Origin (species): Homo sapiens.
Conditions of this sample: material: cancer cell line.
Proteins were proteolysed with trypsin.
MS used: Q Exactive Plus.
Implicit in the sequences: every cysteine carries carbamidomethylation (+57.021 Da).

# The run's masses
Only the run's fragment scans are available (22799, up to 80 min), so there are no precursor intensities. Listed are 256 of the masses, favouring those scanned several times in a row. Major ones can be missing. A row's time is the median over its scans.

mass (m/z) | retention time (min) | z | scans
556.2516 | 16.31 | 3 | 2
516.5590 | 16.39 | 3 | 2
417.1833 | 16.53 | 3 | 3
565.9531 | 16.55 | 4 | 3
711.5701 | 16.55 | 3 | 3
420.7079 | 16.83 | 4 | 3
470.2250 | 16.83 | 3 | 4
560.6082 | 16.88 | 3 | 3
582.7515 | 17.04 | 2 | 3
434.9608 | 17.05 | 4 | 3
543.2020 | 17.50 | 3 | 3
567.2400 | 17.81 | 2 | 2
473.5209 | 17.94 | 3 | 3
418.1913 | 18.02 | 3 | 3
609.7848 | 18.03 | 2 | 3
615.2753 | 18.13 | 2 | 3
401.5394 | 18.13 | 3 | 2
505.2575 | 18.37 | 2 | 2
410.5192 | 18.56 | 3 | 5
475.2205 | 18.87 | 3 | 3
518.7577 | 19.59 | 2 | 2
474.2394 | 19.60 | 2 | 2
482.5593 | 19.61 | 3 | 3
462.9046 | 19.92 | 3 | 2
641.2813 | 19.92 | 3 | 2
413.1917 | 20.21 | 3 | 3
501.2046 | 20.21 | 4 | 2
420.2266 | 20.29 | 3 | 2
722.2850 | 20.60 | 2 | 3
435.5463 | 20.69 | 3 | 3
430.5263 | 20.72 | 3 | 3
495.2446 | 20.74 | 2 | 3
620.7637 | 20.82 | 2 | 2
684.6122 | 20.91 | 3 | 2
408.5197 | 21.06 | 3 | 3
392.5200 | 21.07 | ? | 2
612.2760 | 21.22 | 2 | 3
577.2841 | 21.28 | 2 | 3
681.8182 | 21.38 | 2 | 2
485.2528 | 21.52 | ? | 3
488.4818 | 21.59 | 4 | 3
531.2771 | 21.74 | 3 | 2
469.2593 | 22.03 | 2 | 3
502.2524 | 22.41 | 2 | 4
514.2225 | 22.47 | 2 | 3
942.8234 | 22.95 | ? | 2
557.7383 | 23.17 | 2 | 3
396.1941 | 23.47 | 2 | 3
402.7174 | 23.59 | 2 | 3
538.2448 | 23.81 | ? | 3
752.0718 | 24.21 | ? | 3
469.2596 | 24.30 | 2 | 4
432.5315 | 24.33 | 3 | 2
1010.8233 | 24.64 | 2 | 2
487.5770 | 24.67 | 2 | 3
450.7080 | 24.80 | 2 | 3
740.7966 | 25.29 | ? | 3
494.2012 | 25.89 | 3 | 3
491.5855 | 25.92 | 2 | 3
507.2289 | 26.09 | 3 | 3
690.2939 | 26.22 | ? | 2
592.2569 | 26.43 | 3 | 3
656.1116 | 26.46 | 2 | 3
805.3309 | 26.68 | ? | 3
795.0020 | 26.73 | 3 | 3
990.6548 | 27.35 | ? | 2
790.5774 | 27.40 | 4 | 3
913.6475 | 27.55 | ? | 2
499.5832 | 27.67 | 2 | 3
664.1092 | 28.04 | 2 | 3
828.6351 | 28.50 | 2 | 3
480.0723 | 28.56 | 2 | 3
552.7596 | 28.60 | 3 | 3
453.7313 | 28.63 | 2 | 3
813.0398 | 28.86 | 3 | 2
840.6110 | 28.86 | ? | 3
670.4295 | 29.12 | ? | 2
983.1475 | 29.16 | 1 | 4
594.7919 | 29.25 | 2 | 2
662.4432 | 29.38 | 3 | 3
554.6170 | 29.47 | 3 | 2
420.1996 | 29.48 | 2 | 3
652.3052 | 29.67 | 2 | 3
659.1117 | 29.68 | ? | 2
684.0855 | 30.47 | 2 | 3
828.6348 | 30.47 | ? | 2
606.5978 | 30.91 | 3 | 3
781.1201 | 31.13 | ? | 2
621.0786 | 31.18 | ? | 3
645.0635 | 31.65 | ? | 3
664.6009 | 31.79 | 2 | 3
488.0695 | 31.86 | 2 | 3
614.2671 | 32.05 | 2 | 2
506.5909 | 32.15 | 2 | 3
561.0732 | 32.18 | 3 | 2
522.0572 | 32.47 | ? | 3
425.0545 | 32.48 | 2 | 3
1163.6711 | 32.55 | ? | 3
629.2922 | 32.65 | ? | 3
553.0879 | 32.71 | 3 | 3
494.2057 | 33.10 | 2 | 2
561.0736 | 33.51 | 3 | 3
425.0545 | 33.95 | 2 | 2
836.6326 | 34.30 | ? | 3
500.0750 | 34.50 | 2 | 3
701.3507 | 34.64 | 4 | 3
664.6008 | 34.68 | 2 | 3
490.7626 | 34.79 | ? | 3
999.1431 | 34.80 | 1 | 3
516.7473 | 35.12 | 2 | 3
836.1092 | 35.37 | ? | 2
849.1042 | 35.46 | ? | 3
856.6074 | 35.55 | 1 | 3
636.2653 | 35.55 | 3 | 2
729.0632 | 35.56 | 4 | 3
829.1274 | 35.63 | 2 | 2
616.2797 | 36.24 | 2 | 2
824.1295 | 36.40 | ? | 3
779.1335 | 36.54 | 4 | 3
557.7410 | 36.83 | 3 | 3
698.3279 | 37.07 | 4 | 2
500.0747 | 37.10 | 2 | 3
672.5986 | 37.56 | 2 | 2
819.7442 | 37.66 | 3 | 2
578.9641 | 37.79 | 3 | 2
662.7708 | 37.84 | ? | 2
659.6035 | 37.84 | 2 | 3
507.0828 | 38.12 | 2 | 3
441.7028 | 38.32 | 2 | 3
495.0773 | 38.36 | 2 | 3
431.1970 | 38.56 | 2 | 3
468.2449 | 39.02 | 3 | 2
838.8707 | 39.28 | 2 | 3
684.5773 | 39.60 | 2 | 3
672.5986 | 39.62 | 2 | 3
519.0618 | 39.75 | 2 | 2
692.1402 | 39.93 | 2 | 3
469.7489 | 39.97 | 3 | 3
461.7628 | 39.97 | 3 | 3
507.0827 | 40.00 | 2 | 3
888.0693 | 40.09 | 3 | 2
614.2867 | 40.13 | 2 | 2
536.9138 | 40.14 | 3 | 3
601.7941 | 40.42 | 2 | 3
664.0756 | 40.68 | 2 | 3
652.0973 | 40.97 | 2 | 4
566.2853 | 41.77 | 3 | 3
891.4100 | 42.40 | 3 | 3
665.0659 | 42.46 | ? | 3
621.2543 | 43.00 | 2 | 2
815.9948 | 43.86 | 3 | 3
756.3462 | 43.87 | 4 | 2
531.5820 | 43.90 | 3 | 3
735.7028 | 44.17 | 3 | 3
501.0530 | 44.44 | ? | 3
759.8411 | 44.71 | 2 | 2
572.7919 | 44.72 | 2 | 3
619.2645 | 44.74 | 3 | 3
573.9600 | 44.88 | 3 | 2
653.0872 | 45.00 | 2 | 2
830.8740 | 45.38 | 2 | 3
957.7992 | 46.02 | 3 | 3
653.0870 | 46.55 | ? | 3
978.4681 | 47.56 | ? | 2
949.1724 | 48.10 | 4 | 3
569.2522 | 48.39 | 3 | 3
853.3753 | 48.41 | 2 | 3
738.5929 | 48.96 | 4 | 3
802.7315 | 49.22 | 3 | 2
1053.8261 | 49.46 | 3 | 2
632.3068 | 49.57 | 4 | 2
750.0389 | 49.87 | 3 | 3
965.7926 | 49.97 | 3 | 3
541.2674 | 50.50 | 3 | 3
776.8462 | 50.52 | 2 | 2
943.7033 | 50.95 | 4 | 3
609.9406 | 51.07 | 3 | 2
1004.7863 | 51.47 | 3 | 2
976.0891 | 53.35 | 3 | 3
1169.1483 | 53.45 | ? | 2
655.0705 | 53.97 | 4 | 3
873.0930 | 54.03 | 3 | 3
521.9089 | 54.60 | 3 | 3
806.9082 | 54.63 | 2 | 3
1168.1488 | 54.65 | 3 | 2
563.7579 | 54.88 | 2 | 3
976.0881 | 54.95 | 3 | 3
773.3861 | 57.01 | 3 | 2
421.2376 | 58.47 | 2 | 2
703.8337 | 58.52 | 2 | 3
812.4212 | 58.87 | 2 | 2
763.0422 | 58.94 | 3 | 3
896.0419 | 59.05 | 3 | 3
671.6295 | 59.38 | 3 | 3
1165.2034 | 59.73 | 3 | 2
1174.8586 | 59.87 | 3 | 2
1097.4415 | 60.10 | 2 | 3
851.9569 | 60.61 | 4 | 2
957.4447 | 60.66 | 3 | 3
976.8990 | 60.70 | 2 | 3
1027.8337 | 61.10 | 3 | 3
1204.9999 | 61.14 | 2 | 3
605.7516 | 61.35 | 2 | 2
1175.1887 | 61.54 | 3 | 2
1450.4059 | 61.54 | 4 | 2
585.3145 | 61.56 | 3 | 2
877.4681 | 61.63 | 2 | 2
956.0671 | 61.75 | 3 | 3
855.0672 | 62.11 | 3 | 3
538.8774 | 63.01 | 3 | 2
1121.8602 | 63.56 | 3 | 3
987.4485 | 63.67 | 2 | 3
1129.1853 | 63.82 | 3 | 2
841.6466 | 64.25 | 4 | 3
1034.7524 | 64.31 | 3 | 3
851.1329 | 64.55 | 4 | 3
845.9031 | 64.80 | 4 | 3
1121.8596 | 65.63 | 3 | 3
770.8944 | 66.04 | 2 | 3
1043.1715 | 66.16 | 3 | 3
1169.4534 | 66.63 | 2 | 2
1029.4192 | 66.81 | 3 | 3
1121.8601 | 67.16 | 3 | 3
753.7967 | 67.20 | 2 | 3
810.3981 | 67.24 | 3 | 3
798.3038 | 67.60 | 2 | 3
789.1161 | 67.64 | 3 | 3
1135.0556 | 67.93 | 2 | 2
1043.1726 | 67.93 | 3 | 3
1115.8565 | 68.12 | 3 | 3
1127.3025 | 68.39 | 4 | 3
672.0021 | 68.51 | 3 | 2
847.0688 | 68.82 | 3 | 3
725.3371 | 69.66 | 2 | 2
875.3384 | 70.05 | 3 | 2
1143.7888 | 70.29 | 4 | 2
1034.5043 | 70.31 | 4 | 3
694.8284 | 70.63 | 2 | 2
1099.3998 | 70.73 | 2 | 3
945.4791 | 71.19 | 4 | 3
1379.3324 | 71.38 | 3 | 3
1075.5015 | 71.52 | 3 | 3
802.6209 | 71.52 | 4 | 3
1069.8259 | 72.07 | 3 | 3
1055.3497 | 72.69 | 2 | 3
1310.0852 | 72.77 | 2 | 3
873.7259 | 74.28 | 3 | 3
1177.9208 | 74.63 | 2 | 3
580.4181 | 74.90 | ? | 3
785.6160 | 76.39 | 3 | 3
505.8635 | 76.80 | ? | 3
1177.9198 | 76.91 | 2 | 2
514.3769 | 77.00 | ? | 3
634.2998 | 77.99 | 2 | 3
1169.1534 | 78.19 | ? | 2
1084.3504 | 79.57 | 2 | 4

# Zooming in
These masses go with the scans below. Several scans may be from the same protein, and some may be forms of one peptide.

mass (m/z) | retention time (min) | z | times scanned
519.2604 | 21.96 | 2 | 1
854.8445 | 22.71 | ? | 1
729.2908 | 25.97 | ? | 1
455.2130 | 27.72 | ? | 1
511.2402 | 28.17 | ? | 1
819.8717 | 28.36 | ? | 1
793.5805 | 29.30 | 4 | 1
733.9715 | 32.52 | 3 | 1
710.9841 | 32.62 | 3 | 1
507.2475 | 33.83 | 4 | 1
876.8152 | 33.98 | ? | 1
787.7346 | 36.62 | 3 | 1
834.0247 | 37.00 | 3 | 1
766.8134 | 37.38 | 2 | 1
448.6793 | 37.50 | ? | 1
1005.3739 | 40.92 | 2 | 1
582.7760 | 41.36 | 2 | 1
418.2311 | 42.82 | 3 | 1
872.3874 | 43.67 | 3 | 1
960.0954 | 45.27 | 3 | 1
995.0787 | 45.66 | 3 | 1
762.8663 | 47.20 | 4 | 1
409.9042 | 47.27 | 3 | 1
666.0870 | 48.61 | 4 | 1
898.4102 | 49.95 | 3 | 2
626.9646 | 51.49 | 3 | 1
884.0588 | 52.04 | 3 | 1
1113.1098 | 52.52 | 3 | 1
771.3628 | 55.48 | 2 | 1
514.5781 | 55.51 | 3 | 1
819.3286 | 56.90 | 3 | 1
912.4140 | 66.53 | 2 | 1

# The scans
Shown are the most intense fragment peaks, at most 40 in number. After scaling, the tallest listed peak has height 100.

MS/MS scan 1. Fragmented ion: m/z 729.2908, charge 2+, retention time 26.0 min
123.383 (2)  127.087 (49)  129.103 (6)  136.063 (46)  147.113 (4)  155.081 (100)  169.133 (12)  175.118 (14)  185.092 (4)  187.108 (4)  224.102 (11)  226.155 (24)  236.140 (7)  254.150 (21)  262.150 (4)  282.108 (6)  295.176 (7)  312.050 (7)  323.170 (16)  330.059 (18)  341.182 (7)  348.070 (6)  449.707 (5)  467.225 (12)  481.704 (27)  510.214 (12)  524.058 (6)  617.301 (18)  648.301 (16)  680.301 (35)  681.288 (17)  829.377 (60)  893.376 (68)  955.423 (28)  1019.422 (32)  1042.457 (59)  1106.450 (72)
Assigned peaks:
- a2, 127.087
- b2, 155.081
- y1, 175.118
- int. VS, 187.108
- a3, 226.155
- b3-18, 236.140
- b3, 254.150
- y2, 262.150
- b4-18, 323.170
- b4, 341.182
- b6-98, 467.225
- y9-98(2+), 481.704
- y10-98(2+), 510.214
- y6-64, 617.301
- prec-98(2+), 680.301
- y8-64, 829.377
- y8, 893.376
- y10-98, 1019.422
- y11-98, 1106.450
Best candidate: GPVSGS[Phospho]PDSM[Oxidation]NASR - 99%
Protein: Inhibitor of nuclear factor kappa-B kinase subunit beta (IKBKB, O14920)

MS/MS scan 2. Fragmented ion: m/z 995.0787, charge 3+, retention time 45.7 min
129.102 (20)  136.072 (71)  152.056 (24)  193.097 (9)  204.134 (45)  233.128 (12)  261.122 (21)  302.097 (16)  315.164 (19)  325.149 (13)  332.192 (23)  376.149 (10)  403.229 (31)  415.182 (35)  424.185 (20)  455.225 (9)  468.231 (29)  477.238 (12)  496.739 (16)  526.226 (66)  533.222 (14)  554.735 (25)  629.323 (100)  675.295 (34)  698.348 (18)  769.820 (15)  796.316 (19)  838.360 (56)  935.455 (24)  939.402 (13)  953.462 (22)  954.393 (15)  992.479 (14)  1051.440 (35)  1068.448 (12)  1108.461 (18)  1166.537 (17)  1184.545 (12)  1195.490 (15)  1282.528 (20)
Assigned peaks:
- y1-18, 129.102
- y2, 204.134
- int. PY-28, 233.128
- int. PY, 261.122
- int. GED, 302.097
- y6(2+), 315.164
- y3, 332.192
- int. DPY, 376.149
- y4, 403.229
- b4, 415.182
- int. PYY, 424.185
- y10-98(2+), 477.238
- y10(2+), 526.226
- y11(2+), 554.735
- y6, 629.323
- b6, 675.295
- y7-98, 698.348
- y7, 796.316
- b7, 838.360
- b8, 939.402
- y10-98, 953.462
- y9, 954.393
- y10, 1051.440
- b9, 1068.448
- y11, 1108.461
- y13-98, 1184.545
- y12, 1195.490
- y13, 1282.528
Best candidate: LGEDPYYTENGGGQGYSSGPGTS[Phospho]PEAQGK - 99%
Protein: Hematopoietic progenitor cell antigen CD34 (CD34, P28906)

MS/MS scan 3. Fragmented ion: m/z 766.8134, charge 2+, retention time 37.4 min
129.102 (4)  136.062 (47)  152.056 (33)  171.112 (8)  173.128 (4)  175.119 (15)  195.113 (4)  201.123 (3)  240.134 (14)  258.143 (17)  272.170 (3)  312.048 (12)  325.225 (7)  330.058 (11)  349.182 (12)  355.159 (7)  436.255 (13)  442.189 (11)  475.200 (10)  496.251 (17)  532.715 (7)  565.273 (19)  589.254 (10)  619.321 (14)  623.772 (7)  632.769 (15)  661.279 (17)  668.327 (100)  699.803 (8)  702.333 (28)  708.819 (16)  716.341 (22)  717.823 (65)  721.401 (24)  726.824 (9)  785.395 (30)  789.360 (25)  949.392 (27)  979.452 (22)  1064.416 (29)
Assigned peaks:
- b2, 171.112
- int. SL-28, 173.128
- y1, 175.119
- int. SL, 201.123
- b3-18, 240.134
- b3, 258.143
- y3, 349.182
- y8-98(2+), 475.200
- y4, 496.251
- y9-98(2+), 532.715
- y5-98, 565.273
- y10-98(2+), 589.254
- y11-98(2+), 632.769
- y12-98(2+), 661.279
- y6-98, 702.333
- prec-98(2+), 717.823
- y7-98, 789.360
- y8-98, 949.392
- y9-98, 1064.416
Best candidate: LGSLDCSHS[Phospho]FSSR - 98%
Protein: Trinucleotide repeat-containing gene 6A protein (TNRC6A, Q8NDV7)

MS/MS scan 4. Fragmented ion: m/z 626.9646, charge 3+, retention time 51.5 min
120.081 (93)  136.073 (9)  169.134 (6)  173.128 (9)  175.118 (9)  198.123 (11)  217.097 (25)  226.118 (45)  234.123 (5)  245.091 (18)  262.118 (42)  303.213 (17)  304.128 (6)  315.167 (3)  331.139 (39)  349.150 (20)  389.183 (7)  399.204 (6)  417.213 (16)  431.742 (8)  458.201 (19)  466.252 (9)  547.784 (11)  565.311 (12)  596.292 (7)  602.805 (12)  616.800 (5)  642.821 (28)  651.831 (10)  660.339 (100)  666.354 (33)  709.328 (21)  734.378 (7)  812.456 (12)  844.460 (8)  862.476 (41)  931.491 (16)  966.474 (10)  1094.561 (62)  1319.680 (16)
Assigned peaks:
- immonium F, 120.081
- immonium Y, 136.073
- int. PQ-28, 198.123
- int. PQ, 226.118
- a2, 234.123
- b2-17, 245.091
- b2, 262.118
- y2, 303.213
- int. NSL, 315.167
- b3-18, 331.139
- b3, 349.150
- int. PQY, 389.183
- y7(2+), 431.742
- y8-98(2+), 466.252
- y9-98(2+), 547.784
- y4, 565.311
- y11-98(2+), 660.339
- y5, 666.354
- y11(2+), 709.328
- y7-18, 844.460
- y7, 862.476
- y8-98, 931.491
- y9-98, 1094.561
- y11-98, 1319.680
Best candidate: FNSLPQYS[Phospho]PVTFDRK - 99%
Protein: HMG box transcription factor BBX (BBX, Q8WY36)

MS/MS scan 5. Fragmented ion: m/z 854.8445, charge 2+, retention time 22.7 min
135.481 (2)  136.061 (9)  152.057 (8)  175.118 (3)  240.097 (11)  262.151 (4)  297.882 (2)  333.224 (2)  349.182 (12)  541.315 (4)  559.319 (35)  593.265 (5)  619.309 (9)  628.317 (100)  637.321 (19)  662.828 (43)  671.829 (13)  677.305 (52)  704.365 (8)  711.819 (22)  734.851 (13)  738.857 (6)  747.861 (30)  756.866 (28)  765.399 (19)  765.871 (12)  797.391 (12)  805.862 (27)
Assigned peaks:
- y1, 175.118
- y2, 262.151
- y3, 349.182
- y5, 559.319
- y10(2+), 593.265
- y12-98(2+), 628.317
- y12(2+), 677.305
- y13-98(2+), 711.819
- y7-98, 765.399
- prec-98(2+), 805.862
Best candidate: STS[Phospho]PAGQHHS[Phospho]PISSR - 85%; else S[Phospho]TSPAGQHHS[Phospho]PISSR - 10%
Protein: Zinc finger CCCH domain-containing protein 13 (ZC3H13, Q5T200)

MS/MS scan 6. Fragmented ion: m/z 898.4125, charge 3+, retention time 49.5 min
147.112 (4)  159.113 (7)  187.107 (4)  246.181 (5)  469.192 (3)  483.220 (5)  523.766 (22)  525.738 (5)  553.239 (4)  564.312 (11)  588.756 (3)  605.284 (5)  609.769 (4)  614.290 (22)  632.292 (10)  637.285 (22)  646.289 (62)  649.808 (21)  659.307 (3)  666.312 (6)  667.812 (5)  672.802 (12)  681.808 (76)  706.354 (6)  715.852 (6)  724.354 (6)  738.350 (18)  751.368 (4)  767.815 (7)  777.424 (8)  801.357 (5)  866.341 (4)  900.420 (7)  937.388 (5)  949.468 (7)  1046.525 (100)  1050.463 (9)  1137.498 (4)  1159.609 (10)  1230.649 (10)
Assigned peaks: no ion series assigned
Best candidate: not identified

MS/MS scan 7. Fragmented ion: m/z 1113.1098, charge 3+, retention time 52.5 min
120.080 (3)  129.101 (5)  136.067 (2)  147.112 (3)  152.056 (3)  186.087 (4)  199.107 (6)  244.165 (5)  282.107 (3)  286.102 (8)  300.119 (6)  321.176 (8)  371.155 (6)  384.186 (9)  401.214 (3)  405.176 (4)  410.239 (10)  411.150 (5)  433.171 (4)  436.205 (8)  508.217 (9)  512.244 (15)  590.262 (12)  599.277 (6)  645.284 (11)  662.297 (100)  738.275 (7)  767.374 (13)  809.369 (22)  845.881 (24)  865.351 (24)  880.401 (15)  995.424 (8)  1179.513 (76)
Assigned peaks:
- immonium F, 120.080
- y1-18, 129.101
- y1, 147.112
- int. GQ, 186.087
- int. PT, 199.107
- int. PSD-18, 282.107
- b3-18, 286.102
- int. PSD, 300.119
- y3, 321.176
- int. PSDA, 371.155
- int. PTGQ, 384.186
- b4-18, 433.171
- y4, 436.205
- int. PTGQQ, 512.244
- y11(2+), 590.262
- y6, 662.297
- y7, 809.369
- y16(2+), 845.881
- y8, 880.401
- y9, 995.424
- y11, 1179.513
Best candidate: TDSFSSM[Oxidation]TSDSDTTS[Phospho]PTGQQPSDAFPEDSSK with an M+1 precursor - 25%; else TDS[Phospho]FSSM[Oxidation]TSDSDTTSPTGQQPSDAFPEDSSK with an M+1 precursor - 15%; else TDSFSSM[Oxidation]TS[Phospho]DSDTTSPTGQQPSDAFPEDSSK with an M+1 precursor - 10%; else TDSFSS[Phospho]M[Oxidation]TSDSDTTSPTGQQPSDAFPEDSSK with an M+1 precursor - 10%
Protein: Rho GTPase-activating protein 25 (ARHGAP25, P42331), if the peptide is right

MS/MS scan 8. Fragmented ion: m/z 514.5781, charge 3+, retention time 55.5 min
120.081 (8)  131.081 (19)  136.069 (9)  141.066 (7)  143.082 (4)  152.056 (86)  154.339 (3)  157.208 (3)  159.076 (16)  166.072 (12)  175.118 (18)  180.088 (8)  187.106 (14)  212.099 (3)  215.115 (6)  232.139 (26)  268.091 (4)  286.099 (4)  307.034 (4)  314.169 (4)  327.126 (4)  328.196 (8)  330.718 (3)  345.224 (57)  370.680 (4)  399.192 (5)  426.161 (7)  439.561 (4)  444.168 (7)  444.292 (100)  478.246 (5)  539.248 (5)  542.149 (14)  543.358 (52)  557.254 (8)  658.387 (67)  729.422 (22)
Assigned peaks:
- a2, 131.081
- b2-18, 141.066
- b2, 159.076
- y1, 175.118
- y2-17, 215.115
- y2, 232.139
- int. DVV, 314.169
- y3-17, 328.196
- y3, 345.224
- b5-98, 444.168
- y4, 444.292
- b5, 542.149
- y5, 543.358
- b6-98, 557.254
- y6, 658.387
- y7, 729.422
Best candidate: SAS[Phospho]TDLGTADVVLGR - 60%; else SAST[Phospho]DLGTADVVLGR - 30%; else S[Phospho]ASTDLGTADVVLGR - 10%
Protein: R3H domain-containing protein 2 (R3HDM2, Q9Y2K5)

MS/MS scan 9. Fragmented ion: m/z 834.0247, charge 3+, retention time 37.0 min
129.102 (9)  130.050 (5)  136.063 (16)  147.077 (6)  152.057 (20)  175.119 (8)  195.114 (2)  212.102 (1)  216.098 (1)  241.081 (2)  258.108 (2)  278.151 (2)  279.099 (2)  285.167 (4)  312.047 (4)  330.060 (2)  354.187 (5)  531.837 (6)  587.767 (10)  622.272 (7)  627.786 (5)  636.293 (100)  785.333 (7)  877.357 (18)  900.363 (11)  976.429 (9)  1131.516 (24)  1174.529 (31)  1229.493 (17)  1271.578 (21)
Assigned peaks:
- y1, 175.119
- int. PP, 195.114
- int. NP, 212.102
- int. SQ, 216.098
- int. YD, 279.099
- b2, 285.167
- b3-98, 354.187
- y10(2+), 587.767
- b5, 622.272
- y11(2+), 636.293
- b6, 785.333
- y7, 877.357
- b7, 900.363
- y8, 976.429
- b10-98, 1131.516
- y10, 1174.529
- b10, 1229.493
- y11, 1271.578
Best candidate: RQS[Phospho]GLYDSQNPPTVNNCAQDR - 99%
Protein: Formin-binding protein 1 (FNBP1, Q96RU3)

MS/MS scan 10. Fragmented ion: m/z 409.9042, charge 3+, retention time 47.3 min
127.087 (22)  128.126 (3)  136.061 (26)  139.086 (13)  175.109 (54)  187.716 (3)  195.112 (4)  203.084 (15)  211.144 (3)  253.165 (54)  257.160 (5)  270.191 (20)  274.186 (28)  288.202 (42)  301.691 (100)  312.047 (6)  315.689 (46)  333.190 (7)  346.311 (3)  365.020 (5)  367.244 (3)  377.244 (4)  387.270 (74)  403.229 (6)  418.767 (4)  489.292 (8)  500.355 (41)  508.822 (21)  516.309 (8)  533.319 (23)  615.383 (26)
Assigned peaks:
- b2-17(2+), 127.087
- int. PP, 195.112
- int. PL, 211.144
- b2-17, 253.165
- y2-17, 257.160
- b2, 270.191
- y2, 274.186
- b6-98(2+), 315.689
- b3, 367.244
- prec-98(3+), 377.244
- y3, 387.270
- y4, 500.355
- y9-98(2+), 508.822
- b5-98, 533.319
Best candidate: LRPPS[Phospho]PLLVR - 99%
Protein: E3 ubiquitin-protein ligase DTX3L (DTX3L, Q8TDB6)

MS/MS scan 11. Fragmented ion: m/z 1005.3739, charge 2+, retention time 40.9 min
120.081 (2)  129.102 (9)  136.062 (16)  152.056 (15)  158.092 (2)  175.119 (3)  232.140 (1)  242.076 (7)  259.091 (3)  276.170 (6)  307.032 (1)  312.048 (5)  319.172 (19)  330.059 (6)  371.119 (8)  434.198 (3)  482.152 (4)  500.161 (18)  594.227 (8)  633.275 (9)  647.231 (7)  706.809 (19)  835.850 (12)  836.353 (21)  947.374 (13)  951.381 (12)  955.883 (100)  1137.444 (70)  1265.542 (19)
Assigned peaks:
- immonium F, 120.081
- y1-17, 158.092
- y1, 175.119
- y2, 232.140
- b3-98, 242.076
- int. EE, 259.091
- int. FK, 276.170
- y3, 319.172
- b4-98, 371.119
- y4, 434.198
- b5-98, 500.161
- y5, 594.227
- y11(2+), 633.275
- b6-98, 647.231
- y12(2+), 706.809
- y14(2+), 835.850
- y7, 836.353
- y8, 951.381
- y10, 1137.444
- y11, 1265.542
Best candidate: S[Phospho]GDEEFKGEDELCDSGR - 99%
Protein: A-kinase anchor protein 8 (AKAP8, O43823)

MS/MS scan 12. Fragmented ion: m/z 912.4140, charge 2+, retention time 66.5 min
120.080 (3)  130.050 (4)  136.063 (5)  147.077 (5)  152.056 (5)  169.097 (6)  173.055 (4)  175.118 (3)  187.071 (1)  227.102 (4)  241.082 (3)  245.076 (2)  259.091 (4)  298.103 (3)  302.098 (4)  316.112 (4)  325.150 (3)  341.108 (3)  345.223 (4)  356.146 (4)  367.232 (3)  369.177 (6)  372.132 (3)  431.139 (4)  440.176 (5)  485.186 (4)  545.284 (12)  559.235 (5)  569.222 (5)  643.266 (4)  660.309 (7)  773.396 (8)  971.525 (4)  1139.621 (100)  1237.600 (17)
Assigned peaks:
- int. PA, 169.097
- b2, 173.055
- y1, 175.118
- int. EG, 187.071
- int. EE-18, 241.082
- int. DE, 245.076
- int. EE, 259.091
- int. EEG-18, 298.103
- b3, 302.098
- int. EEG, 316.112
- y3, 345.223
- int. VPAV, 367.232
- b4, 431.139
- y5-98, 545.284
- b6-18, 569.222
- y5, 643.266
- y6-98, 660.309
- y7-98, 773.396
- y9-98, 971.525
- y11-98, 1139.621
- y11, 1237.600
Best candidate: GDEEGVPAVVIDMS[Phospho]GLR - 99%
Protein: Plastin-2 (LCP1, P13796)

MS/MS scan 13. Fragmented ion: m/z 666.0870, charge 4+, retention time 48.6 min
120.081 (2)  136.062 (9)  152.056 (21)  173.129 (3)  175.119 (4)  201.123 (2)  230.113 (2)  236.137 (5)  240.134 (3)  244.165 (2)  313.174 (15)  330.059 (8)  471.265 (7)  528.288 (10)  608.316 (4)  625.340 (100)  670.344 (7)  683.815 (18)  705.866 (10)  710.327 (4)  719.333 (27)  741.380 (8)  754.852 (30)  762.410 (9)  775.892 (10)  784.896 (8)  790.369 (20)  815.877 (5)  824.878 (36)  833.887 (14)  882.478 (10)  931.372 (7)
Assigned peaks:
- int. SL-28, 173.129
- y1, 175.119
- int. SL, 201.123
- int. AAS, 230.113
- y5(2+), 236.137
- y7(2+), 313.174
- y5, 471.265
- y6, 528.288
- y7-17, 608.316
- y7, 625.340
- b14-98(2+), 670.344
- b13(2+), 683.815
- b15-98(2+), 705.866
- b14-18(2+), 710.327
- b14(2+), 719.333
- b16-98(2+), 741.380
- b15(2+), 754.852
- b17-98(2+), 784.896
- b16(2+), 790.369
- b17-18(2+), 824.878
- b17(2+), 833.887
- y10, 882.478
- b8, 931.372
Best candidate: GSQHS[Phospho]PTRPPVAAAAASLGSLPGPGAAR - 70%; else GS[Phospho]QHSPTRPPVAAAAASLGSLPGPGAAR - 15%
Protein: Glucocorticoid-induced transcript 1 protein (GLCCI1, Q86VQ1)

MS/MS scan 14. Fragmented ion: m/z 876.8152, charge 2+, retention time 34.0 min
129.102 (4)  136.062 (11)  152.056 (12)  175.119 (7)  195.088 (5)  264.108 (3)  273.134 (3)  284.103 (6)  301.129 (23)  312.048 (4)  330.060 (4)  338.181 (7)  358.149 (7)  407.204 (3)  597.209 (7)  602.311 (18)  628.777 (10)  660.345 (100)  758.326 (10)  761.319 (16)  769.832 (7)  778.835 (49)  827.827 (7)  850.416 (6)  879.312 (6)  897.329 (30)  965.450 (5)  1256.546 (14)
Assigned peaks:
- y1, 175.119
- int. HG, 195.088
- a2, 273.134
- b2, 301.129
- y2, 338.181
- b3, 358.149
- y3-98, 407.204
- y6-98, 660.345
- y6, 758.326
- prec-98(2+), 827.827
- b8-98, 897.329
Best candidate: YHGHS[Phospho]MSDPGVS[Phospho]YR - 50%; else YHGHSMS[Phospho]DPGVS[Phospho]YR - 40%
Protein: Pyruvate dehydrogenase E1 component subunit alpha, somatic form, mitochondrial (PDHA1, P08559) (or a close relative)

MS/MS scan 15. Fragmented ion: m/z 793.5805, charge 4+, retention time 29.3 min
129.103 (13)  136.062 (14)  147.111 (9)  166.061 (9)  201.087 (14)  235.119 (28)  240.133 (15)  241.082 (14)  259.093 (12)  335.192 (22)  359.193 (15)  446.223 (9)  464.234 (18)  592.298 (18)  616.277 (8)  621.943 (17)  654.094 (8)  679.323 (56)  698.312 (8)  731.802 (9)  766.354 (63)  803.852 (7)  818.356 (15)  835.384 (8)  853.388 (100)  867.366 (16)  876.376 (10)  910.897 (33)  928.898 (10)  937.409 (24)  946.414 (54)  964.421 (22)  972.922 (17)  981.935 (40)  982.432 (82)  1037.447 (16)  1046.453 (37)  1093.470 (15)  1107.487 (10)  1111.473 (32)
Assigned peaks:
- y1-18, 129.103
- y1, 147.111
- int. AE, 201.087
- int. PH, 235.119
- b3-18, 240.133
- int. EE-18, 241.082
- int. EE, 259.093
- y3, 335.192
- b4, 359.193
- y4-18, 446.223
- y4, 464.234
- y5, 592.298
- y6, 679.323
- y7, 766.354
- y8-18, 835.384
- y8, 853.388
- b17(2+), 876.376
- b18-98(2+), 910.897
- b19-98(2+), 946.414
- y9-18, 964.421
- b20-98(2+), 981.935
- y9, 982.432
- b21-98(2+), 1046.453
- y10-18, 1093.470
- b11, 1107.487
- y10, 1111.473
Best candidate: GSLTPHPAACDKDGQTDS[Phospho]AAEESSSQETSK - 45%; else GSLTPHPAACDKDGQT[Phospho]DSAAEESSSQETSK - 35%
Protein: Peregrin (BRPF1, P55201)

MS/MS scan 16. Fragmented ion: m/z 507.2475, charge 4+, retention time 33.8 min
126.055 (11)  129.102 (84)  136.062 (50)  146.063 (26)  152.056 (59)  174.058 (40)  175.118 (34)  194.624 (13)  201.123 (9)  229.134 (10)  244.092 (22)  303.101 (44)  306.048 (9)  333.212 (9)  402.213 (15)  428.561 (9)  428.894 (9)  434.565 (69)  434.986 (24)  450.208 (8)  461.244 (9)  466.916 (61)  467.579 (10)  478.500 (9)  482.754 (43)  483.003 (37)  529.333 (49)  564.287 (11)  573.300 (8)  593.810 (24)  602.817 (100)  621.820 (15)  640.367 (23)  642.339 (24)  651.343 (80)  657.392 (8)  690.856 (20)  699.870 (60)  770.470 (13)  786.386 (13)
Assigned peaks:
- a1, 146.063
- b1, 174.058
- y1, 175.118
- y3(2+), 194.624
- y4-98(2+), 229.134
- b2, 303.101
- b7-18(2+), 402.213
- prec-98(4+), 482.754
- prec-98(4+) iso1, 483.003
- y11-98(2+), 602.817
- b11-17(2+), 621.820
- y12-98(2+), 651.343
- y13-98(2+), 699.870
Best candidate: [Acetyl]-MEVKPPPGRPQPDS[Phospho]GRR - 99%
Protein: Heterogeneous nuclear ribonucleoprotein A3 (HNRNPA3, P51991)

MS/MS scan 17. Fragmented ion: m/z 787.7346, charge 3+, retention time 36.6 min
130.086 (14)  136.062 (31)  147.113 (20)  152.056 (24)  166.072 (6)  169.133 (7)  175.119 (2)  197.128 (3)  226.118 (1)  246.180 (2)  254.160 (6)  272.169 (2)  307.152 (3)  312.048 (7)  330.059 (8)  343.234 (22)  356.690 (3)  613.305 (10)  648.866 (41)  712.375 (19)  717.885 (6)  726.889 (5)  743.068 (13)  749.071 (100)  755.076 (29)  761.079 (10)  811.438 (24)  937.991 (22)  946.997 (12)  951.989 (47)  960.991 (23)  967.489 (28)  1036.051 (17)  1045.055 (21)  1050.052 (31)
Assigned peaks:
- y1-17, 130.086
- y1, 147.113
- int. PV-28, 169.133
- int. PV, 197.128
- y2, 246.180
- b2, 254.160
- b6(2+), 307.152
- y3, 343.234
- b7(2+), 356.690
- b6, 613.305
- y12(2+), 648.866
- b7, 712.375
- y14-98(2+), 726.889
- prec-98(3+), 755.076
- b8, 811.438
- b19-98(2+), 960.991
- b10-98, 967.489
Best candidate: RPTSNGVVSS[Phospho]PNSTSRPTLPVK - 75%; else RPTSNGVVS[Phospho]SPNSTSRPTLPVK - 10%
Protein: SUZ RNA-binding domain-containing (SZRD1, Q7Z422)

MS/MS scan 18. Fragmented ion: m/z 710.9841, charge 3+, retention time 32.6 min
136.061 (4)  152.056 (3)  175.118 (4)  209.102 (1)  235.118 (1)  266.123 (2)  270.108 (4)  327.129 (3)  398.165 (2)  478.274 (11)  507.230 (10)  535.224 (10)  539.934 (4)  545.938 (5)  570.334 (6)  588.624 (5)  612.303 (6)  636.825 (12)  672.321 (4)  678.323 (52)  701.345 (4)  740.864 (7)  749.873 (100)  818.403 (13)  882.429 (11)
Assigned peaks:
- y1, 175.118
- int. AH, 209.102
- int. HP, 235.118
- int. GAH, 266.123
- b3-98, 270.108
- b4-98, 327.129
- b5-98, 398.165
- y9(2+), 478.274
- b6-98, 535.224
- y5, 570.334
- y17(3+), 588.624
- y18(3+), 612.303
- y12(2+), 636.825
- prec-98(3+), 678.323
- y13(2+), 701.345
- y14-18(2+), 740.864
- y14(2+), 749.873
- y15(2+), 818.403
- y17(2+), 882.429
Best candidate: S[Phospho]EAGAHPEGMEGATRPGLQR - 90%
Protein: S-geranylgeranyl-glutathione receptor P2RY8 (P2RY8, Q86VZ1)

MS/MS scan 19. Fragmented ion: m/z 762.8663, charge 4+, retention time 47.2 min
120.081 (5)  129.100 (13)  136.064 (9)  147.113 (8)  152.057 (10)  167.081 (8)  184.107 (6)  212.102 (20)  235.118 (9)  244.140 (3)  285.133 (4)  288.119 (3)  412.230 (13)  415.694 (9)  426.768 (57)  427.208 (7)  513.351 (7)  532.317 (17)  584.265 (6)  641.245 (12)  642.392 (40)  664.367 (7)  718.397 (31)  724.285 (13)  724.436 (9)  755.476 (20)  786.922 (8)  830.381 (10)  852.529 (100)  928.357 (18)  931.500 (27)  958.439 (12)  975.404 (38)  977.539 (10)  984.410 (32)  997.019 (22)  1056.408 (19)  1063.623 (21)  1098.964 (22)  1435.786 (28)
Assigned peaks:
- immonium F, 120.081
- y1-18, 129.100
- y1, 147.113
- int. PN-28, 184.107
- int. PN, 212.102
- int. HP, 235.118
- b2, 244.140
- int. FH, 285.133
- int. TGE, 288.119
- b4-98, 412.230
- b8-98(2+), 415.694
- y7(2+), 426.768
- int. AAFH, 427.208
- y4, 513.351
- y9(2+), 532.317
- int. PSSTPN, 584.265
- b5, 641.245
- y5, 642.392
- y13(2+), 718.397
- b6-18, 724.285
- y6, 755.476
- y14(2+), 786.922
- b8-98, 830.381
- y7, 852.529
- b8, 928.357
- y17(2+), 931.500
- b9-98, 958.439
- b18-18(2+), 984.410
- y18(2+), 997.019
- b9, 1056.408
- y9, 1063.623
- b20(2+), 1098.964
- y13, 1435.786
Best candidate: SRS[Phospho]VMTGEQMAAFHPSSTPNPLERPIK - 85%; else S[Phospho]RSVMTGEQMAAFHPSSTPNPLERPIK - 15%
Protein: Rho GTPase-activating protein 25 (ARHGAP25, P42331)

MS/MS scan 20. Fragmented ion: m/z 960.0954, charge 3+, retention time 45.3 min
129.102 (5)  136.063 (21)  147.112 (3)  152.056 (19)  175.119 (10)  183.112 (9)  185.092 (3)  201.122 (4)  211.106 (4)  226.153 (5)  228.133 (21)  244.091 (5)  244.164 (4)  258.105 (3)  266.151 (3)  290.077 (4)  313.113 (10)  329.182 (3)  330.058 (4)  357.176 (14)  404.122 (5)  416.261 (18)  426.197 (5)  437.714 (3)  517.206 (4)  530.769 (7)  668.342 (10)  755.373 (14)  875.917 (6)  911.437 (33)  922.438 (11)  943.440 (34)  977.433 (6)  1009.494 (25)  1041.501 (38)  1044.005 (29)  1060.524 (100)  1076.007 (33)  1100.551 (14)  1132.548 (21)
Assigned peaks:
- y1, 175.119
- b2-17, 211.106
- b2, 228.133
- int. NE, 244.091
- y4(2+), 266.151
- a3, 329.182
- b3, 357.176
- int. NEC, 404.122
- y3, 416.261
- y7-18(2+), 437.714
- b4, 517.206
- y9(2+), 530.769
- y5, 668.342
- y6, 755.373
- y16-64(2+), 911.437
- y16(2+), 943.440
- y18-64(2+), 1009.494
- y18(2+), 1041.501
- y9, 1060.524
- y19-98(2+), 1076.007
- y20-98(2+), 1132.548
Best candidate: LNECIS[Phospho]PVANEM[Oxidation]NHLPAHSHDLQR - 99%
Protein: Nuclear autoantigen Sp-100 (SP100, P23497)

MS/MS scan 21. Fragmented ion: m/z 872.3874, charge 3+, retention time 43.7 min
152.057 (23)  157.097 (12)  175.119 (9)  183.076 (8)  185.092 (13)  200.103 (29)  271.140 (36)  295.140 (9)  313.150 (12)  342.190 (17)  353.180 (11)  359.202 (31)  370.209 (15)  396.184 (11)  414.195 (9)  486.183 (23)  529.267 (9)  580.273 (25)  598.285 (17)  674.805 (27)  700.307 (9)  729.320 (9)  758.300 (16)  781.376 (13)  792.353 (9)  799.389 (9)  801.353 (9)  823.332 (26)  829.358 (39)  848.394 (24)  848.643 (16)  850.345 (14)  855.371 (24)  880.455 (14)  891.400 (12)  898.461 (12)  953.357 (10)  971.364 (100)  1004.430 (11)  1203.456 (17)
Assigned peaks:
- int. PS-28, 157.097
- y1, 175.119
- b2-17, 183.076
- int. PS, 185.092
- b2, 200.103
- b3, 271.140
- int. PSQ-18, 295.140
- int. PSQ, 313.150
- b4-17, 353.180
- y3, 359.202
- b4, 370.209
- int. PSQT, 414.195
- y8(2+), 486.183
- y5-98, 529.267
- int. PSPSQT, 598.285
- y13(2+), 758.300
- b9-18, 799.389
- y15-98(2+), 801.353
- y15(2+), 850.345
- b10-18, 898.461
- y8-18, 953.357
- y8, 971.364
- y9-98, 1004.430
- y10, 1203.456
Best candidate: AQAVASTSTVPSPSQTMPSCTS[Phospho]PSR - 80%; else AQAVASTSTVPSPSQTMPSCT[Phospho]SPSR - 10%
Protein: AN1-type zinc finger protein 2B (ZFAND2B, Q8WV99)

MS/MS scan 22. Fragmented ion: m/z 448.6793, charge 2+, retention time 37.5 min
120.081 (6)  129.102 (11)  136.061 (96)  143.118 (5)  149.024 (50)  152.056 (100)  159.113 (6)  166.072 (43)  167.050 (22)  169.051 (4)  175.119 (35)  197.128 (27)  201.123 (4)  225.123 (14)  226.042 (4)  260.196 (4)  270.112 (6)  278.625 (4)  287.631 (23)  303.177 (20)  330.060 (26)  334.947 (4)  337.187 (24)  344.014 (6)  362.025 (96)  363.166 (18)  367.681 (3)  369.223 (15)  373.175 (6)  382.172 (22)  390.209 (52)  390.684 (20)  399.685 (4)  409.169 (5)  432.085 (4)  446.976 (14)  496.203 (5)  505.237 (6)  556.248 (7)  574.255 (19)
Assigned peaks:
- y1, 175.119
- a2, 197.128
- b2, 225.123
- y5-98(2+), 287.631
- y2, 303.177
- y3, 390.209
- b4-98, 409.169
- b5-98, 496.203
- y4, 505.237
- y5-98, 574.255
Best candidate: [Gln->pyro-Glu]-QLS[Phospho]DSQR - 99%
Protein: Rho GTPase-activating protein 25 (ARHGAP25, P42331)

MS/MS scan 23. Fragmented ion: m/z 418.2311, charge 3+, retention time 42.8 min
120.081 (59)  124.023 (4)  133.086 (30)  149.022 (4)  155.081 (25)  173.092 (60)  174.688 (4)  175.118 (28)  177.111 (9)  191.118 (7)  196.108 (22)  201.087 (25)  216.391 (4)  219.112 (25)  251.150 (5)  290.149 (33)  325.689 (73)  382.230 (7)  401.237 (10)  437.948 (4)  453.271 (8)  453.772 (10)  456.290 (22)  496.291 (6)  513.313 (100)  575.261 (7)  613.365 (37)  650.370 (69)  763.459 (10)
Assigned peaks:
- immonium F, 120.081
- int. GP, 155.081
- a2, 173.092
- y1, 175.118
- int. FA-28, 191.118
- b2, 201.087
- int. FA, 219.112
- int. LH, 251.150
- int. FAA, 290.149
- y6(2+), 325.689
- y7(2+), 382.230
- y9(2+), 453.271
- y4, 456.290
- y5-17, 496.291
- y5, 513.313
- y6, 650.370
- y7, 763.459
Best candidate: AEFAALHGPALR - 99%
Protein: Tubulin--tyrosine ligase-like protein 12 (TTLL12, Q14166)

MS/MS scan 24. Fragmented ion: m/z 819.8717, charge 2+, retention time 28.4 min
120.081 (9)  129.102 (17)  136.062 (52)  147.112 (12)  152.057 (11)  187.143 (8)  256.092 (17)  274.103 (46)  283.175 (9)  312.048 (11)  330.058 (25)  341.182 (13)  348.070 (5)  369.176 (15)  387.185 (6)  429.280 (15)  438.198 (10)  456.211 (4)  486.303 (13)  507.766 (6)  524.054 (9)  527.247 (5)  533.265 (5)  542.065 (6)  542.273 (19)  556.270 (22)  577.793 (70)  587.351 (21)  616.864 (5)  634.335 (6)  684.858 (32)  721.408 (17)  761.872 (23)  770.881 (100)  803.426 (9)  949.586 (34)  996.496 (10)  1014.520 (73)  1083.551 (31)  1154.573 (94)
Assigned peaks:
- y1-18, 129.102
- y1, 147.112
- b3-18, 256.092
- b3, 274.103
- int. PGK, 283.175
- b4-18, 369.176
- b4, 387.185
- y4, 429.280
- y5, 486.303
- y10(2+), 507.766
- b6-98, 527.247
- y11-98(2+), 542.273
- y12-98(2+), 577.793
- y6, 587.351
- y13-98(2+), 634.335
- y14-98(2+), 684.858
- prec-98(2+), 770.881
- y8, 803.426
- y10, 1014.520
- y12-98, 1154.573
Best candidate: GDTLAS[Phospho]PNSETGPGKK - 99%
Protein: Rho GTPase-activating protein 25 (ARHGAP25, P42331)

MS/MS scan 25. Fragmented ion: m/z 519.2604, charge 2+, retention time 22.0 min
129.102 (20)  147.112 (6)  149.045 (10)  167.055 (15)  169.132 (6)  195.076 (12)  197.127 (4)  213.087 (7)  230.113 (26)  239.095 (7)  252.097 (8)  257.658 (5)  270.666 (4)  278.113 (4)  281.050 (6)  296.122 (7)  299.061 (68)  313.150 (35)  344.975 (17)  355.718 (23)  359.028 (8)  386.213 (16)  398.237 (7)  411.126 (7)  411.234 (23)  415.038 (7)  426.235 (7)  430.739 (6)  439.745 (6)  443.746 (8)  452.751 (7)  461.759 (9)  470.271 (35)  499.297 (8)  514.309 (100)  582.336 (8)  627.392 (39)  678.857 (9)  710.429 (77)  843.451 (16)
Assigned peaks:
- y1-18, 129.102
- y1, 147.112
- b2-17, 213.087
- b2, 230.113
- y4(2+), 257.658
- b3-98, 313.150
- y6-98(2+), 355.718
- b3, 411.126
- b4-98, 426.235
- prec-98(2+), 470.271
- y4, 514.309
- y5, 627.392
- y6-98, 710.429
Best candidate: TQT[Phospho]LPNRK - 99%
Protein: Rho GTPase-activating protein 25 (ARHGAP25, P42331)

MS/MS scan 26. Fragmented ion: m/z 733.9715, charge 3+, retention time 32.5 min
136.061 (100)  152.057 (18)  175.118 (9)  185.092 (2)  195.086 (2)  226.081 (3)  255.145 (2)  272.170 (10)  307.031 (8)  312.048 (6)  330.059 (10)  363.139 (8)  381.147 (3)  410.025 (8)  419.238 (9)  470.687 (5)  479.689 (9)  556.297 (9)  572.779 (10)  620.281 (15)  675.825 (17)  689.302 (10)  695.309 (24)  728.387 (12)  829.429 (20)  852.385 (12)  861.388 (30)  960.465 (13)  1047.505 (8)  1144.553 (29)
Assigned peaks:
- y1, 175.118
- int. PS, 185.092
- int. HG, 195.086
- b2-18, 226.081
- y2-17, 255.145
- y2, 272.170
- b3-18, 363.139
- b3, 381.147
- y3, 419.238
- b9-98(2+), 479.689
- y4, 556.297
- y10(2+), 572.779
- y12-98(2+), 675.825
- y6, 728.387
- y7, 829.429
- y16-98(2+), 861.388
- y8, 960.465
- y9, 1047.505
- y10, 1144.553
Best candidate: ENHGQADHS[Phospho]PSMTATHFPR - 99%
Protein: SH3 domain-binding protein 1 (SH3BP1, Q9Y3L3) (or a close relative)

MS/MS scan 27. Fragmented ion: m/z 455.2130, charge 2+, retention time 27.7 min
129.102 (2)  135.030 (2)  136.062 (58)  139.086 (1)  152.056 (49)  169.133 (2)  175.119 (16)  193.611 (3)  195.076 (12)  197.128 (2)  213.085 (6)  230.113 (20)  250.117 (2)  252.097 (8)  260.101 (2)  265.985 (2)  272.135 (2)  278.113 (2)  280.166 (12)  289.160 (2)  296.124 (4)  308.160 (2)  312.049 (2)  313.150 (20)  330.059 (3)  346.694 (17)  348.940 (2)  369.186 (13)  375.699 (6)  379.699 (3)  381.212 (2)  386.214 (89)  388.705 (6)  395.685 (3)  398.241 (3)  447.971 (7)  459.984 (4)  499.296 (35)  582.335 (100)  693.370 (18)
Relative to scan 25, the neutral mass is about 128.09 Da lighter. Recurring here: that scan's b2. Shifted by that mass: that scan's y4 to 386.214 (y3 here), y5 to 499.296 (y4 here).
Assigned peaks:
- y1, 175.119
- b2-17, 213.085
- b2, 230.113
- y2-17, 272.135
- y2, 289.160
- b3-98, 313.150
- y3-17, 369.186
- y3, 386.214
- y6-18(2+), 395.685
- y4, 499.296
- y5-98, 582.335
Best candidate: TQT[Phospho]LPNR - 99%
Protein: Rho GTPase-activating protein 25 (ARHGAP25, P42331)

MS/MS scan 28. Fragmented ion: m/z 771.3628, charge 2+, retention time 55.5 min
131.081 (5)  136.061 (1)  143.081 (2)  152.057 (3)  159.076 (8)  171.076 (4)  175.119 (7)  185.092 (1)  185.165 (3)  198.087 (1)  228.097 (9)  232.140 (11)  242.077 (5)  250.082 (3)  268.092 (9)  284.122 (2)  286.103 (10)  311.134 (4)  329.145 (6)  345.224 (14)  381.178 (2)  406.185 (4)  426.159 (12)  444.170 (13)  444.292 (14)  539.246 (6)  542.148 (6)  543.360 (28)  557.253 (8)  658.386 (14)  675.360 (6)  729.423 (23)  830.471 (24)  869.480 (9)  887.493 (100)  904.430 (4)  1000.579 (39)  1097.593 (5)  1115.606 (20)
Assigned peaks:
- a2, 131.081
- b2, 159.076
- y1, 175.119
- b3-98, 228.097
- y2, 232.140
- b4-98, 329.145
- y3, 345.224
- b5-98, 444.170
- y4, 444.292
- b5, 542.148
- y5, 543.360
- b6-98, 557.253
- y6, 658.386
- y7, 729.423
- y8, 830.471
- y9-18, 869.480
- y9, 887.493
- y10, 1000.579
- y11-18, 1097.593
- y11, 1115.606
Best candidate: SAS[Phospho]TDLGTADVVLGR - 95%
Protein: R3H domain-containing protein 2 (R3HDM2, Q9Y2K5)

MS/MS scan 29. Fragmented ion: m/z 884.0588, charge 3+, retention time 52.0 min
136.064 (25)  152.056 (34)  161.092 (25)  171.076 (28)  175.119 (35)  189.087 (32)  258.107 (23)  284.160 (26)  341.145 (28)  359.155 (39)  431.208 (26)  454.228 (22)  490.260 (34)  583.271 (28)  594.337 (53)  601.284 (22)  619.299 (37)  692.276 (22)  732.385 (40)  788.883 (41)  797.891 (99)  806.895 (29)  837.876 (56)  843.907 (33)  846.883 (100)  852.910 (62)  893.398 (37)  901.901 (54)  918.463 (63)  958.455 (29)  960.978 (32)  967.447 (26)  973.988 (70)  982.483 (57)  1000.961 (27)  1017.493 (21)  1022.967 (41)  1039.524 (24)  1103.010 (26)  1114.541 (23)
Assigned peaks:
- a2, 161.092
- b2-18, 171.076
- y1, 175.119
- b2, 189.087
- b3-18, 258.107
- b4-18, 359.155
- b5, 490.260
- b6-18, 601.284
- b6, 619.299
- b7, 732.385
- y15-98(2+), 846.883
- b16-18(2+), 893.398
- b18-98(2+), 967.447
- y9-98, 1017.493
- y10-98, 1114.541
Best candidate: STSTLEIQPSRAS[Phospho]PTS[Phospho]DIESVER - 40%; else STSTLEIQPSRAS[Phospho]PT[Phospho]SDIESVER - 25%; else STSTLEIQPS[Phospho]RASPTS[Phospho]DIESVER - 5%
Protein: DDB1- and CUL4-associated factor 5 (DCAF5, Q96JK2), if the peptide is right

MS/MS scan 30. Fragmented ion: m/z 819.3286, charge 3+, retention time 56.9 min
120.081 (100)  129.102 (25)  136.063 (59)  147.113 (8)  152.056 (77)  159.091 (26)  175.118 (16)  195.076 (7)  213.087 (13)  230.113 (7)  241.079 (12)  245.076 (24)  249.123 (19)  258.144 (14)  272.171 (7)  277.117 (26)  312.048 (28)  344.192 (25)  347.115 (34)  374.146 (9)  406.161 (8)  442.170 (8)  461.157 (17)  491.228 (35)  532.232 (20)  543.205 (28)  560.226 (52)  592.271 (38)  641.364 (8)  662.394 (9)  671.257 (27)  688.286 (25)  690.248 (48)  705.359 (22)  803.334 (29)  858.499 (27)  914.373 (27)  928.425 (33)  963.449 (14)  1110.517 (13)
Assigned peaks:
- immonium F, 120.081
- y1-18, 129.102
- y1, 147.113
- immonium W, 159.091
- int. TQ, 230.113
- int. DE, 245.076
- int. EF-28, 249.123
- y2-17, 258.144
- int. EF, 277.117
- y3-98, 344.192
- b2, 347.115
- int. CNV, 374.146
- int. EFE, 406.161
- y3, 442.170
- b3, 461.157
- y4-98, 491.228
- a4, 532.232
- b4-17, 543.205
- b4, 560.226
- y5-98, 592.271
- b5-17, 671.257
- b5, 688.286
- y5, 690.248
- y6-98, 705.359
- y6, 803.334
- y7-18, 914.373
- y8-98, 963.449
- y9-98, 1110.517
Best candidate: WCNVQSTQDEFEELTM[Oxidation]S[Phospho]QK - 99%
Protein: Deoxycytidine kinase (DCK, P27707)

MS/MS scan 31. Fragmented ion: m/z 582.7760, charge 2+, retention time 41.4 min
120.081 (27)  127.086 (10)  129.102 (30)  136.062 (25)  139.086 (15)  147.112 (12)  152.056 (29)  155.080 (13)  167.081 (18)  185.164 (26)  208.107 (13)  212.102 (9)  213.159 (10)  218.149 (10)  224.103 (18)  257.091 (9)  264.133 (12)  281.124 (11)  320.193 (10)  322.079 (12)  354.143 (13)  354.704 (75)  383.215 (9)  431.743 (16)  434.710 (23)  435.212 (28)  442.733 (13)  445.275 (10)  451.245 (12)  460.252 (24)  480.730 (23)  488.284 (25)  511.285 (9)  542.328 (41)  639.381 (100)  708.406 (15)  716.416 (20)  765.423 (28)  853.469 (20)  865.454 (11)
Assigned peaks:
- immonium F, 120.081
- int. GP-28, 127.086
- y1-18, 129.102
- y1, 147.112
- int. GP, 155.080
- int. GPG, 212.102
- y2, 218.149
- y6(2+), 320.193
- int. PGS[Phospho], 322.079
- y7-98(2+), 354.704
- y8-98(2+), 383.215
- y9-98(2+), 431.743
- y4, 445.275
- y10-98(2+), 460.252
- y9(2+), 480.730
- y5, 542.328
- y6, 639.381
- y7-98, 708.406
- y8-98, 765.423
Best candidate: FGPGS[Phospho]PPVQAK - 99%
Protein: Protein naked cuticle homolog 2 (NKD2, Q969F2)

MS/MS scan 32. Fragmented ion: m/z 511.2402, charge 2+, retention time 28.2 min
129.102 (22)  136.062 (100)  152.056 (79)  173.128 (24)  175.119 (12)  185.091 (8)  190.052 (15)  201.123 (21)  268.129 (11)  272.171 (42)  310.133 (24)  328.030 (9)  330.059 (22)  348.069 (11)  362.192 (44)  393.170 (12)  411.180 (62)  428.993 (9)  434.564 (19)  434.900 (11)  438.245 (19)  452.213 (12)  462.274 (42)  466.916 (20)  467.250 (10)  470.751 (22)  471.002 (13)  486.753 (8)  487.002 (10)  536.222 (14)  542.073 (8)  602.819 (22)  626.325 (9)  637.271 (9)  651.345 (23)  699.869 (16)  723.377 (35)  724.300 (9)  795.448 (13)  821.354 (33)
Assigned peaks:
- a2, 173.128
- y1, 175.119
- b2, 201.123
- y2, 272.171
- y5-18(2+), 310.133
- y7-98(2+), 362.192
- y7(2+), 411.180
- y4-98, 438.245
- y4, 536.222
- y6-98, 626.325
- y5, 637.271
- y7-98, 723.377
- y6, 724.300
- y7, 821.354
Best candidate: VTPSTPS[Phospho]PR - 99%
Protein: Runt-related transcription factor 3 (RUNX3, Q13761)

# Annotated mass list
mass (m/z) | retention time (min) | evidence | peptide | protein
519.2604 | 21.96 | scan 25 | TQT[Phospho]LPNRK | ARHGAP25
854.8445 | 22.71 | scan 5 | STS[Phospho]PAGQHHS[Phospho]PISSR (site uncertain) | ZC3H13
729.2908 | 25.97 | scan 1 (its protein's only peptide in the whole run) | GPVSGS[Phospho]PDSM[Oxidation]NASR | IKBKB (rests on one peptide)
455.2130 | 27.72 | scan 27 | TQT[Phospho]LPNR | ARHGAP25
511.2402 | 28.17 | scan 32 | VTPSTPS[Phospho]PR | RUNX3
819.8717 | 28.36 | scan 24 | GDTLAS[Phospho]PNSETGPGKK | ARHGAP25
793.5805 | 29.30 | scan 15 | GSLTPHPAACDKDGQTDS[Phospho]AAEESSSQETSK (site uncertain) | BRPF1
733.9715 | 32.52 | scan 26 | ENHGQADHS[Phospho]PSMTATHFPR | SH3BP1 (or a close relative)
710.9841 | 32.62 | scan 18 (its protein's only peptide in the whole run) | S[Phospho]EAGAHPEGMEGATRPGLQR | P2RY8 (rests on one peptide)
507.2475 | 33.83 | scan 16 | [Acetyl]-MEVKPPPGRPQPDS[Phospho]GRR | HNRNPA3
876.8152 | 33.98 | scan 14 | YHGHS[Phospho]MSDPGVS[Phospho]YR (site uncertain) | PDHA1 (or a close relative)
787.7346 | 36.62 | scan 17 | RPTSNGVVSS[Phospho]PNSTSRPTLPVK (site uncertain) | SZRD1
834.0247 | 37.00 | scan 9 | RQS[Phospho]GLYDSQNPPTVNNCAQDR | FNBP1
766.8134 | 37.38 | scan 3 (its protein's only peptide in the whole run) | LGSLDCSHS[Phospho]FSSR | TNRC6A (rests on one peptide)
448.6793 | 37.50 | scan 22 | [Gln->pyro-Glu]-QLS[Phospho]DSQR | ARHGAP25
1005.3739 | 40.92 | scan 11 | S[Phospho]GDEEFKGEDELCDSGR | AKAP8
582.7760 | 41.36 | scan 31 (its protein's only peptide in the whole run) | FGPGS[Phospho]PPVQAK | NKD2 (rests on one peptide)
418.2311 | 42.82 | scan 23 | AEFAALHGPALR | TTLL12
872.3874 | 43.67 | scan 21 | AQAVASTSTVPSPSQTMPSCTS[Phospho]PSR (site uncertain) | ZFAND2B
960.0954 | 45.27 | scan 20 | LNECIS[Phospho]PVANEM[Oxidation]NHLPAHSHDLQR | SP100
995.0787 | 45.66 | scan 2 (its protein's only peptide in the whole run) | LGEDPYYTENGGGQGYSSGPGTS[Phospho]PEAQGK | CD34 (rests on one peptide)
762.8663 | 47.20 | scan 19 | SRS[Phospho]VMTGEQMAAFHPSSTPNPLERPIK (site uncertain) | ARHGAP25
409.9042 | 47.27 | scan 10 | LRPPS[Phospho]PLLVR | DTX3L
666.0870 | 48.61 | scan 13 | GSQHS[Phospho]PTRPPVAAAAASLGSLPGPGAAR (site uncertain) | GLCCI1
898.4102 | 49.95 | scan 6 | unlabelled | -
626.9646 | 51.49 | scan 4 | FNSLPQYS[Phospho]PVTFDRK | BBX
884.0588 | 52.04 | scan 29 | STSTLEIQPSRAS[Phospho]PTS[Phospho]DIESVER (only a guess) | DCAF5, if the peptide is right
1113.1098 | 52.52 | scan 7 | TDSFSSM[Oxidation]TSDSDTTS[Phospho]PTGQQPSDAFPEDSSK with an M+1 precursor (only a guess) | ARHGAP25, if the peptide is right
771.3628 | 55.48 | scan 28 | SAS[Phospho]TDLGTADVVLGR | R3HDM2
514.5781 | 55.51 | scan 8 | SAS[Phospho]TDLGTADVVLGR (site uncertain) | R3HDM2
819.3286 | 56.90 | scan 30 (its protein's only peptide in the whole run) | WCNVQSTQDEFEELTM[Oxidation]S[Phospho]QK | DCK (rests on one peptide)
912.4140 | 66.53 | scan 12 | GDEEGVPAVVIDMS[Phospho]GLR | LCP1

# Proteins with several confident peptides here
- Scans 19, 22, 24, 25 and 27: 5 peptides of Rho GTPase-activating protein 25 (ARHGAP25, P42331). These scans cover residues 23-49, 440-447, 492-498 and 528-543 of its 645 residues. Scan 7 may belong here too.